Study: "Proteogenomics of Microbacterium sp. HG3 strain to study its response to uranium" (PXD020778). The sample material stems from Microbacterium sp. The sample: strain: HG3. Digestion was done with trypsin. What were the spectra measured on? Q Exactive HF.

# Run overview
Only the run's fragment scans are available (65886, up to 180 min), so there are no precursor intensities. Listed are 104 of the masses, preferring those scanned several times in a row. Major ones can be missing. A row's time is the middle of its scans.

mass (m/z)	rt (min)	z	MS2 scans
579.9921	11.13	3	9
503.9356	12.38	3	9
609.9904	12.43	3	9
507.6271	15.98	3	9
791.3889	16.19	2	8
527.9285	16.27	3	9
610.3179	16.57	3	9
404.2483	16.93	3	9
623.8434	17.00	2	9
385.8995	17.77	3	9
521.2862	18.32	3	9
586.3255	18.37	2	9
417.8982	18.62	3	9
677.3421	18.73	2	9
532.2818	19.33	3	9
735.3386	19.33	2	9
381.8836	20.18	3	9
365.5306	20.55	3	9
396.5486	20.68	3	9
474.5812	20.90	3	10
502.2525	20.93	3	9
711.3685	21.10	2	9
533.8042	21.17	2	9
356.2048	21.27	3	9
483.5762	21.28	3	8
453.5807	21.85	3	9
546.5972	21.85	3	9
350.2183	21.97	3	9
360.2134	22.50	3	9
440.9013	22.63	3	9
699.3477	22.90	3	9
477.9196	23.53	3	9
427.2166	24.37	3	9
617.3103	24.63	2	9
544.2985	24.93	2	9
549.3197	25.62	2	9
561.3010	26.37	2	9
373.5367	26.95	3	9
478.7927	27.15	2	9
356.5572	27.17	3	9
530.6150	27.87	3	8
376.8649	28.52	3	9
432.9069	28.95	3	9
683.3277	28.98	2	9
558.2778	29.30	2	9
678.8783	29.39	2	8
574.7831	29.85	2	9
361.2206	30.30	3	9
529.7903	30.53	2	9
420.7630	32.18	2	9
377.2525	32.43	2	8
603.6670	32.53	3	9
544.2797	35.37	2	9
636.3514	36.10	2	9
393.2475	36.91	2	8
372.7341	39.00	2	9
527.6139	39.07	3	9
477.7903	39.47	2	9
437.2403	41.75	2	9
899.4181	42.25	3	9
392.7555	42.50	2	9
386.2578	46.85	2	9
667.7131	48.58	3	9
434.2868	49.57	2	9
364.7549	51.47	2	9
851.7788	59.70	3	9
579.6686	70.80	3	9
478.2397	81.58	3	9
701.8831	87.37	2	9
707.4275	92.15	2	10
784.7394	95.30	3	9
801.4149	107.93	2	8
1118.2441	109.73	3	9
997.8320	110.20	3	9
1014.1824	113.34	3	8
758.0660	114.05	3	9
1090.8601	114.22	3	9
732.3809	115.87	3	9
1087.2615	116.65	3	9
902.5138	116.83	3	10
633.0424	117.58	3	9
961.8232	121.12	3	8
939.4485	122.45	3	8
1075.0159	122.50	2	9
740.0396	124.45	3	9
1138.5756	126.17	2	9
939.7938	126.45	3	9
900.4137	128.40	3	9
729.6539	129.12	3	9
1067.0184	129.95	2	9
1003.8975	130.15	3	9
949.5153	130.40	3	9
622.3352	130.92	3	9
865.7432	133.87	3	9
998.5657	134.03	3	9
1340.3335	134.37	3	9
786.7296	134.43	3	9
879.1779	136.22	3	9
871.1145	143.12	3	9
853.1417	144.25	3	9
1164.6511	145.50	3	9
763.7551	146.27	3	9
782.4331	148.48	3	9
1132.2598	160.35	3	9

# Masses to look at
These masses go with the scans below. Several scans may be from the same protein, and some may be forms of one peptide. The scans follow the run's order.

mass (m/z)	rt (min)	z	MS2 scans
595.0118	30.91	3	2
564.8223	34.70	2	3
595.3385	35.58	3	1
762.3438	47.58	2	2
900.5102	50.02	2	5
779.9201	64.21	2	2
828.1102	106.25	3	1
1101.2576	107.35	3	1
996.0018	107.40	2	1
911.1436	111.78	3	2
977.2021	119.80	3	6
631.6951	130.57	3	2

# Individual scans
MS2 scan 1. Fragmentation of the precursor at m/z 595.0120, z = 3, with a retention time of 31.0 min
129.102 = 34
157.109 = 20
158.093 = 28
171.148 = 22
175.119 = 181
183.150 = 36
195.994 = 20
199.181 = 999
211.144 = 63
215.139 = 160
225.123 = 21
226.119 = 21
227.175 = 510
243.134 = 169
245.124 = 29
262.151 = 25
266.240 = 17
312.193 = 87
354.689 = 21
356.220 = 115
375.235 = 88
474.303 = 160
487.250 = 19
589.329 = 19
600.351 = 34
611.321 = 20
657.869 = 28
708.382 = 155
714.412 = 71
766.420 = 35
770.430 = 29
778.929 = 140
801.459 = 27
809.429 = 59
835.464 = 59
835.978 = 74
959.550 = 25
Marked peaks: 157.109 is y1-H2O, 158.093 is y1-NH3, 175.119 is y1, 199.181 is a2, 215.139 is int(LE-CO), 225.123 is int(LE-H2O), 227.175 is b2, 243.134 is int(LE), 245.124 is y2-NH3, 262.151 is y2, 356.220 is b3, 375.235 is y3, 474.303 is y4, 589.329 is prec-NH3 3+, 600.351 is y10 2+, 657.869 is y11 2+, 714.412 is y12 2+, 778.929 is y13 2+, 801.459 is y7, 835.464 is y14 2+
Assignment: ILELDKNRNNVVLSR
Confidence: very strong, 99%
From: 30S ribosomal protein S1 (rpsA, A0ACD4B9M4, Microbacterium maritypicum)

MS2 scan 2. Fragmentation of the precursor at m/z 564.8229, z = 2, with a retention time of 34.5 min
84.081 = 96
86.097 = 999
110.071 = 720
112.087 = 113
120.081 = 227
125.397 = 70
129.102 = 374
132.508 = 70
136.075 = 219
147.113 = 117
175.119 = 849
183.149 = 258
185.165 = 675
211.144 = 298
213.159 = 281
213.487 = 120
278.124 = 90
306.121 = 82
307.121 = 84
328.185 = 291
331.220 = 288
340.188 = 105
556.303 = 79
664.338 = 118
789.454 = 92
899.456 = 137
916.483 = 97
Marked peaks: 86.097 is imm L/I, 112.087 is imm R-NH3, 175.119 is y1, 185.165 is a2, 213.159 is b2, 328.185 is b3, 331.220 is y2, 899.456 is y7-NH3, 916.483 is y7
Assignment: VIDIDLERR
Confidence: very strong, 99%
From: 30S ribosomal protein S1 (rpsA, A0ACD4B9M4, Microbacterium maritypicum)

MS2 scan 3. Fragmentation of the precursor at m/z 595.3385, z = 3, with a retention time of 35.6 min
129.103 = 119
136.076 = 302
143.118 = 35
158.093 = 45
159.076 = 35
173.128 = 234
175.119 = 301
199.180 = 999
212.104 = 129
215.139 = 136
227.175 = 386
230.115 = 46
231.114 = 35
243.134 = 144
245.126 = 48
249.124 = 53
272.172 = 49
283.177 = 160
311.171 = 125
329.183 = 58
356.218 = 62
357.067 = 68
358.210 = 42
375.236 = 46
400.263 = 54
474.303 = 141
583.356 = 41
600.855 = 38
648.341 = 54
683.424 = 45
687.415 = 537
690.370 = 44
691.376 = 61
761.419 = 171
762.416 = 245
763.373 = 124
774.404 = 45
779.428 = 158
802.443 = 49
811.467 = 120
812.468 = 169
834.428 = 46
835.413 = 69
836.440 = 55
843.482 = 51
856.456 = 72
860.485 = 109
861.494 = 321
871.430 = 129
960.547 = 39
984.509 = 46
Compared with scan 1, this peptide measures about 0.98 Da heavier. Shared peaks include that scan's b2, b3, y1, y3 and y4. Moved by the same mass, divided by the ion's charge: scan 1's y7 to 802.443, y13 2+ to 779.428.
Marked peaks: 158.093 is y1-NH3, 175.119 is y1, 199.180 is a2, 215.139 is int(LE-CO), 227.175 is b2, 243.134 is int(LE), 245.126 is y2-NH3, 356.218 is b3, 358.210 is y3-NH3, 375.236 is y3, 474.303 is y4, 687.415 is y6, 779.428 is y13 2+, 802.443 is y7
Assignment: ILELDKNRN[Deamidated]NVVLSR
Confidence: strong, 85%
Close rivals: ILELDKNRNN[Deamidated]VVLSR (very weak, 10%)
From: 30S ribosomal protein S1 (rpsA, A0ACD4B9M4, Microbacterium maritypicum)

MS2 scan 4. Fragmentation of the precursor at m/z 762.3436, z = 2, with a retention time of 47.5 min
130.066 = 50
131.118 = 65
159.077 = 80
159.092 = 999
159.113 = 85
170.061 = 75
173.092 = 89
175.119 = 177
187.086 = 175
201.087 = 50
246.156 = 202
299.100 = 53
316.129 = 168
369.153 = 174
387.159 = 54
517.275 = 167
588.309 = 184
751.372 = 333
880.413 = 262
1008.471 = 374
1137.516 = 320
Marked peaks: 159.092 is imm W, 173.092 is a2, 175.119 is y1, 201.087 is b2, 246.156 is y2, 316.129 is int(WE), 369.153 is b3-H2O, 517.275 is y5, 588.309 is y6, 751.372 is y7, 880.413 is y8, 1008.471 is y9, 1137.516 is y10
Assignment: EAWEQEYAAAQ[Deamidated]AR
Confidence: strong, 95%
From: 30S ribosomal protein S1 (rpsA, A0ACD4B9M4, Microbacterium maritypicum)

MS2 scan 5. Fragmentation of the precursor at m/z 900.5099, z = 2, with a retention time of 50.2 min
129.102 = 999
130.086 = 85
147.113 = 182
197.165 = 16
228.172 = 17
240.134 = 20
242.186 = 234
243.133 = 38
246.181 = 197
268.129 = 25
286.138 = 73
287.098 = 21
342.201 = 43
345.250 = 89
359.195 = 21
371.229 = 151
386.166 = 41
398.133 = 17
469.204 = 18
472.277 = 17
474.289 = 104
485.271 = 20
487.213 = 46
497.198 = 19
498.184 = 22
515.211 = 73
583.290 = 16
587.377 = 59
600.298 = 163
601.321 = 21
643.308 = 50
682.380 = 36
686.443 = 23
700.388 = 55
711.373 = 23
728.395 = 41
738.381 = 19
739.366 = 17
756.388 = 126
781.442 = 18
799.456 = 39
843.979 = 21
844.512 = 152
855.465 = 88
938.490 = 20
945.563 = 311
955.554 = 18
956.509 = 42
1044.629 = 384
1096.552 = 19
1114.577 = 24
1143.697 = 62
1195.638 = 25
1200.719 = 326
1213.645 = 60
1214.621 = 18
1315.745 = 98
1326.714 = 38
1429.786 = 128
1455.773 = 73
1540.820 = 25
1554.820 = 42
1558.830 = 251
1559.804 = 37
Marked peaks: 129.102 is y1-H2O, 130.086 is y1-NH3, 147.113 is y1, 228.172 is y2-H2O, 242.186 is b2, 243.133 is int(IE), 246.181 is y2, 287.098 is int(NDG), 342.201 is int(VIE), 345.250 is y3, 359.195 is int(VTGT), 371.229 is b3, 386.166 is int(NDGV), 474.289 is y4, 485.271 is b4, 487.213 is int(KEND), 587.377 is y5, 600.298 is b5, 686.443 is y6, 728.395 is b14 2+, 738.381 is b7-H2O, 739.366 is b7-NH3, 756.388 is b7, 844.512 is y8, 855.465 is b8, 938.490 is b9-H2O, 945.563 is y9, 956.509 is b9, 1044.629 is y10, 1096.552 is b11-H2O, 1114.577 is b11, 1143.697 is y11, 1195.638 is b12-H2O, 1200.719 is y12, 1213.645 is b12, 1315.745 is y13, 1326.714 is b13, 1429.786 is y14, 1455.773 is b14, 1540.820 is y15-H2O, 1554.820 is b15, 1558.830 is y15
Assignment: IKENDGVVTGTVIEVVK
Confidence: very strong, 99%
From: 30S ribosomal protein S1 (rpsA, A0ACD4B9M4, Microbacterium maritypicum)

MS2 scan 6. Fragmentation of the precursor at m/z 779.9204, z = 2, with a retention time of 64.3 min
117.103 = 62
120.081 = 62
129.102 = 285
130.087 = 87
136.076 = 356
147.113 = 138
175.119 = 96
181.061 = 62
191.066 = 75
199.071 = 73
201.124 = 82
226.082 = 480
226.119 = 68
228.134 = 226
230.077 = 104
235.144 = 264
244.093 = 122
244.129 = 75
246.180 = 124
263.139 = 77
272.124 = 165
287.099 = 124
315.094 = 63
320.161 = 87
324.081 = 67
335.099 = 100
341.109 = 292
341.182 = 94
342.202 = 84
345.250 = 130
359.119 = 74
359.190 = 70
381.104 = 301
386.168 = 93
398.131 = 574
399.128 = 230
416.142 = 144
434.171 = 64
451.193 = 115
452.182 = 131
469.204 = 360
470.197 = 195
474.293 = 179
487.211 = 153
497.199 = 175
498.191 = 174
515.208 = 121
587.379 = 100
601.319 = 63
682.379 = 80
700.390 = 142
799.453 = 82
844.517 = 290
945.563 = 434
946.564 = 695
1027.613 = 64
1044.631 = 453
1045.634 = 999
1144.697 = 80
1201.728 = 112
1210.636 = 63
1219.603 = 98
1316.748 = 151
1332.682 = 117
Relative to scan 5, the neutral mass is about 241.18 Da lighter. Recurring here: that scan's y1, y2, y3, y4, y5, y8, y9 and y10. Shifted by that mass: scan 5's b4 to 244.093 (b2 here), b5 to 359.119 (b3 here), b7 to 515.208 (b5 here).
Marked peaks: 129.102 is y1-H2O, 130.087 is y1-NH3, 147.113 is y1, 226.082 is b2-H2O, 244.093 is b2, 246.180 is y2, 272.124 is int(DGV), 287.099 is int(NDG), 341.109 is b3-H2O, 342.202 is int(VIE), 345.250 is y3, 359.119 is b3, 359.190 is int(VTGT), 386.168 is int(NDGV), 398.131 is b4-H2O, 416.142 is b4, 474.293 is y4, 487.211 is a5, 497.199 is b5-H2O, 498.191 is b5-NH3, 515.208 is b5, 587.379 is y5, 844.517 is y8, 945.563 is y9, 1027.613 is y10-NH3, 1044.631 is y10
Assignment: ENDGVVTGTVIEVVK
Confidence: very strong, 99%
From: 30S ribosomal protein S1 (rpsA, A0ACD4B9M4, Microbacterium maritypicum)

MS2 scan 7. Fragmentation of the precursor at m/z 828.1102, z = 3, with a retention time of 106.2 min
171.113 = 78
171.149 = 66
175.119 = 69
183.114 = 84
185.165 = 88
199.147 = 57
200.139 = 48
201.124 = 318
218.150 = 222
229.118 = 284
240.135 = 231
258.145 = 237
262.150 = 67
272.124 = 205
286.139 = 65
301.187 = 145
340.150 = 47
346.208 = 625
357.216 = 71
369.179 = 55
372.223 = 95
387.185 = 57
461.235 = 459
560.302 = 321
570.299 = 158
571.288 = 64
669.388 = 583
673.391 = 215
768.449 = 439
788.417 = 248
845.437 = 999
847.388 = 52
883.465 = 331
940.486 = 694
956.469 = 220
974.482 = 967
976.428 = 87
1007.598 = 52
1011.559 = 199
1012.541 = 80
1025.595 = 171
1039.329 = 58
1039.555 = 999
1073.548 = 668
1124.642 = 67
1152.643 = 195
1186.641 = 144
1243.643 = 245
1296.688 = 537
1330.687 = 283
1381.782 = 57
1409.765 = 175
Marked peaks: 171.113 is int(GL), 200.139 is y2-H2O, 201.124 is y2-NH3, 218.150 is y2, 229.118 is int(LD), 240.135 is int(LSG-H2O), 258.145 is int(LSG), 272.124 is int(VDG), 286.139 is int(VEG), 346.208 is y4, 357.216 is int(GVLS), 461.235 is y5, 560.302 is y6, 570.299 is b5, 673.391 is y7, 788.417 is y8, 845.437 is y9, 883.465 is b8, 940.486 is b9, 956.469 is y10-H2O, 974.482 is y10, 1011.559 is b20 2+, 1039.555 is b10, 1073.548 is y11, 1124.642 is a11, 1152.643 is b11, 1186.641 is y12, 1243.643 is y13, 1296.688 is b13, 1330.687 is y14, 1381.782 is a14, 1409.765 is b14
Assignment: ANRLDVVDGVLSGLVEGDIVDGAAK
Confidence: very strong, 99%

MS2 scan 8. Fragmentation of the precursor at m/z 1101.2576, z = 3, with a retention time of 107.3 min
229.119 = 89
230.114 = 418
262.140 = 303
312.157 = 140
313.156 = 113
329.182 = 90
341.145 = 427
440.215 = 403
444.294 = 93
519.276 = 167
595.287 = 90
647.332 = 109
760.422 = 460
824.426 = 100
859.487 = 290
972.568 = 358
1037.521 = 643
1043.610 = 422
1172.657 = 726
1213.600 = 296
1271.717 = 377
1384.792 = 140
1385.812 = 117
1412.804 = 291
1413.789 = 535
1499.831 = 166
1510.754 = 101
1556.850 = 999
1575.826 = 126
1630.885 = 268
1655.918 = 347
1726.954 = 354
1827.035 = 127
Marked peaks: 229.119 is int(EV), 262.140 is y2, 312.157 is b3-H2O, 341.145 is int(PNE), 440.215 is int(PNEV), 519.276 is y4, 647.332 is y5, 760.422 is y6, 859.487 is y7, 972.568 is y8, 1037.521 is b9, 1043.610 is y9, 1172.657 is y10, 1271.717 is y11, 1384.792 is y12, 1499.831 is y13, 1556.850 is y14, 1655.918 is y15, 1726.954 is y16
Assignment: ELSIKHDVDPNEVVAVGDLVEALVLQKEDK
Confidence: very strong, 99%
From: 30S ribosomal protein S1 (rpsA, A0ACD4B9M4, Microbacterium maritypicum)

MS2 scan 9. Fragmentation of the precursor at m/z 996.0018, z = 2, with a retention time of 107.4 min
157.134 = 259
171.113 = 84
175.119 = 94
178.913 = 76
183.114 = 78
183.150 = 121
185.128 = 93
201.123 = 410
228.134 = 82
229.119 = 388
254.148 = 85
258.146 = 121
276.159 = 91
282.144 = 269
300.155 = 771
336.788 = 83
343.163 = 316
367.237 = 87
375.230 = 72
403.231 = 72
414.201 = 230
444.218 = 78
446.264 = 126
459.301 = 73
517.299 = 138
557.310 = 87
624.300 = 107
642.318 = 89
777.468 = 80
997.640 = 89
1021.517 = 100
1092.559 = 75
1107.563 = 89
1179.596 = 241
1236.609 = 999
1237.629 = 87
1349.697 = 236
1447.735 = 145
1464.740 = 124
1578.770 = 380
Marked peaks: 157.134 is int(AI-CO), 171.113 is int(VA), 185.128 is int(AI), 201.123 is a2, 228.134 is int(IN), 229.119 is b2, 258.146 is y2-H2O, 276.159 is y2, 282.144 is b3-H2O, 300.155 is b3, 343.163 is int(IND), 375.230 is y3, 414.201 is int(AIND), 446.264 is y4, 517.299 is y5, 624.300 is b6-H2O, 642.318 is b6, 1021.517 is y9, 1092.559 is y10, 1179.596 is y11, 1236.609 is y12, 1349.697 is y13, 1464.740 is y14, 1578.770 is y15
Assignment: Q[Deamidated]VAINDIGSAEDFLAAVEK
Confidence: very strong, 99%
From: 30S ribosomal protein S1 (rpsA, A0ACD4B9M4, Microbacterium maritypicum)

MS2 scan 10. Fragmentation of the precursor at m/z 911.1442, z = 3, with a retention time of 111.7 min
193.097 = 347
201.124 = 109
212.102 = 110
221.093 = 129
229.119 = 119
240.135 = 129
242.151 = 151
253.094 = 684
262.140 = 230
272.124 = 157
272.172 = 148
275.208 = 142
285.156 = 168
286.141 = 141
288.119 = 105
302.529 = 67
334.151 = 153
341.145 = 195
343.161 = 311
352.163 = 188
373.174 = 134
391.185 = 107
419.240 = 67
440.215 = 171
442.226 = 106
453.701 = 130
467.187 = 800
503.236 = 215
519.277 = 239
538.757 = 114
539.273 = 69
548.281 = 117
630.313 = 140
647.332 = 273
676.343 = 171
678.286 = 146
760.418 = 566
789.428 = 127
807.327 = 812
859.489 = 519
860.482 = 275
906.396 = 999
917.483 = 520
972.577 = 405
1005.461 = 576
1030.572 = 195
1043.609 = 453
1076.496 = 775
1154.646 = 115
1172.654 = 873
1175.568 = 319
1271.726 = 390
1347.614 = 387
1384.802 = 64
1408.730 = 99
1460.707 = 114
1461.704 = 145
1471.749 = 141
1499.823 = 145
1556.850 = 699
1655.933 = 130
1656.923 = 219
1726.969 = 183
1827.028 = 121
Relative to scan 8, the neutral mass is about 570.34 Da lighter. Recurring here: that scan's y9, y10, y11, y12, y13, y14, y15 and y16. Shifted by that mass: that scan's b9 to 467.187 (b4 here).
Marked peaks: 201.124 is int(EV-CO), 212.102 is int(PN), 229.119 is int(EV), 242.151 is int(LQ), 253.094 is b2, 262.140 is y2, 272.124 is int(VGD), 286.141 is int(GDL), 334.151 is b3-H2O, 341.145 is int(PNE), 343.161 is int(NEV), 352.163 is b3, 373.174 is y3-H2O, 391.185 is y3, 440.215 is int(PNEV), 442.226 is int(NEVV), 453.701 is b8 2+, 467.187 is b4, 503.236 is b9 2+, 519.277 is y4, 538.757 is b10 2+, 630.313 is y5-NH3, 647.332 is y5, 678.286 is b6, 760.418 is y6, 807.327 is b7, 859.489 is y7, 906.396 is b8, 972.577 is y8, 1005.461 is b9, 1043.609 is y9, 1076.496 is b10, 1154.646 is y10-H2O, 1172.654 is y10, 1175.568 is b11, 1271.726 is y11, 1347.614 is b13, 1384.802 is y12, 1460.707 is b14, 1461.704 is b14 isotope, 1499.823 is y13, 1556.850 is y14, 1655.933 is y15, 1656.923 is y15 isotope, 1726.969 is y16
Assignment: HDVDPNEVVAVGDLVEALVLQKEDK
Confidence: very strong, 99%
From: 30S ribosomal protein S1 (rpsA, A0ACD4B9M4, Microbacterium maritypicum)

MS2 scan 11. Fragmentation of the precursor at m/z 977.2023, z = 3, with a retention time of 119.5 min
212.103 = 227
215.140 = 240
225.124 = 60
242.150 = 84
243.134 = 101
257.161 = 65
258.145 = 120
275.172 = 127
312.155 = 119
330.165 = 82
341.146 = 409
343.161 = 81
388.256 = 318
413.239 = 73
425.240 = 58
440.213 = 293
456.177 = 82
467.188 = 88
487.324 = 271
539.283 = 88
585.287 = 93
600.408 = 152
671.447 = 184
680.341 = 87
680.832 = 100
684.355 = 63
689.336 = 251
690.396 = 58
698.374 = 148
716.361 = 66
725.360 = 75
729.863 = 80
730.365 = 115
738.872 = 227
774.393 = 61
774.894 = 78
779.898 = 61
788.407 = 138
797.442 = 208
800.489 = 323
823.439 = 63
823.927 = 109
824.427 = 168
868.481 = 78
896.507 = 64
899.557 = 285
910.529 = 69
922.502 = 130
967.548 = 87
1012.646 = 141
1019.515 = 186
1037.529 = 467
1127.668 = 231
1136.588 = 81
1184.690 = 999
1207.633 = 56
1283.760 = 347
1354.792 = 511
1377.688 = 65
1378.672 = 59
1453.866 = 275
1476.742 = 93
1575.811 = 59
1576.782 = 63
Relative to scan 8, the neutral mass is about 372.17 Da lighter. The peaks in common include scan 8's b9. Shifted by that mass: that scan's y5 to 275.172 (y2 here), y6 to 388.256 (y3 here), y7 to 487.324 (y4 here), y8 to 600.408 (y5 here), y9 to 671.447 (y6 here).
Marked peaks: 212.103 is int(PN), 215.140 is a2, 225.124 is b2-H2O, 242.150 is int(LQ), 243.134 is b2, 257.161 is y2-H2O, 258.145 is y2-NH3, 275.172 is y2, 312.155 is b3-H2O, 330.165 is b3, 341.146 is int(PNE), 343.161 is int(NEV), 388.256 is y3, 413.239 is int(LVEA), 425.240 is b4-H2O, 440.213 is int(PNEV), 467.188 is int(HDVD), 487.324 is y4, 539.283 is int(PNEVV), 600.408 is y5, 671.447 is y6, 689.336 is b12 2+, 690.396 is b6-H2O, 729.863 is b13-H2O 2+, 730.365 is b13-NH3 2+, 738.872 is b13 2+, 779.898 is b14-NH3 2+, 788.407 is b14 2+, 800.489 is y7, 823.439 is b7, 823.927 is b15 2+, 824.427 is b15 2+ isotope, 899.557 is y8, 922.502 is b8, 1012.646 is y9, 1019.515 is b9-H2O, 1037.529 is b9, 1127.668 is y10, 1184.690 is y11, 1283.760 is y12, 1354.792 is y13, 1453.866 is y14, 1476.742 is b13, 1575.811 is b14
Assignment: ELSIKHDVDPNEVVAVGDLVEALVLQK
Confidence: very strong, 99%
From: 30S ribosomal protein S1 (rpsA, A0ACD4B9M4, Microbacterium maritypicum)

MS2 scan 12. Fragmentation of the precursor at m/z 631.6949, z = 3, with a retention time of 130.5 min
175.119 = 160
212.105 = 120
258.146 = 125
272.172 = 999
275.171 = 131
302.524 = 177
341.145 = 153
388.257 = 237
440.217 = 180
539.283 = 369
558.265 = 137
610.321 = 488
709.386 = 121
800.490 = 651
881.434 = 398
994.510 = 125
Against scan 11, this peptide measures about 1036.52 Da lighter. The peaks in common include that scan's y2, y3 and y7. Shifted by that mass: that scan's b13 to 440.217 (b4 here), b14 to 539.283 (b5 here).
Marked peaks: 212.105 is b2, 258.146 is y2-NH3, 275.171 is y2, 341.145 is b3, 388.257 is y3, 440.217 is b4, 539.283 is b5, 610.321 is b6, 709.386 is b7, 800.490 is y7, 881.434 is b9, 994.510 is b10
Assignment: PNEVVAVGDLVEALVLQK
Confidence: very strong, 99%
From: 30S ribosomal protein S1 (rpsA, A0ACD4B9M4, Microbacterium maritypicum)

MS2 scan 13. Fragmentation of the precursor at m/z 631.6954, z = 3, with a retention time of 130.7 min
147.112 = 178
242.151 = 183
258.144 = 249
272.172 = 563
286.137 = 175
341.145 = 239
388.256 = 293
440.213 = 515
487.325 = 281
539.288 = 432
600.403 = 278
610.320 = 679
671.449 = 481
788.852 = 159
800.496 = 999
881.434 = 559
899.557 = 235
Same precursor as scan 12 and at about the same time. The peaks in common include scan 12's b3, b4, b5, b6, b9, y3 and y7.
Marked peaks: 147.112 is y1, 242.151 is int(LQ), 258.144 is y2-NH3, 341.145 is b3, 388.256 is y3, 440.213 is b4, 487.325 is y4, 539.288 is b5, 600.403 is y5, 610.320 is b6, 671.449 is y6, 800.496 is y7, 881.434 is b9, 899.557 is y8
Assignment: PNEVVAVGDLVEALVLQK
Confidence: very strong, 99%
From: 30S ribosomal protein S1 (rpsA, A0ACD4B9M4, Microbacterium maritypicum)

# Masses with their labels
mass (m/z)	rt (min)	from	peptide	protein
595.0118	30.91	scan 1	ILELDKNRNNVVLSR	rpsA
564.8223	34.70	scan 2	VIDIDLERR	rpsA
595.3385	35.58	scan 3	ILELDKNRN[Deamidated]NVVLSR (site uncertain)	rpsA
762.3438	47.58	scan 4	EAWEQEYAAAQ[Deamidated]AR	rpsA
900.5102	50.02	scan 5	IKENDGVVTGTVIEVVK	rpsA
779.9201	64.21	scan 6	ENDGVVTGTVIEVVK	rpsA
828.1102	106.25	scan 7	ANRLDVVDGVLSGLVEGDIVDGAAK	-
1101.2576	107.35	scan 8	ELSIKHDVDPNEVVAVGDLVEALVLQKEDK	rpsA
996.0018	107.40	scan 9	Q[Deamidated]VAINDIGSAEDFLAAVEK	rpsA
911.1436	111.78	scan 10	HDVDPNEVVAVGDLVEALVLQKEDK	rpsA
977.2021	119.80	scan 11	ELSIKHDVDPNEVVAVGDLVEALVLQK	rpsA
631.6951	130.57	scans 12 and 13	PNEVVAVGDLVEALVLQK	rpsA

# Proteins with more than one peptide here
- Scans 1, 2, 3, 4, 5, 6, 8, 9, 10, 11, 12 and 13: 10 peptides of 30S ribosomal protein S1 (rpsA, A0ACD4B9M4, Microbacterium maritypicum). These scans cover residues 12-30, 69-98, 121-137, 175-189, 350-358 and 417-429 of its 484 residues.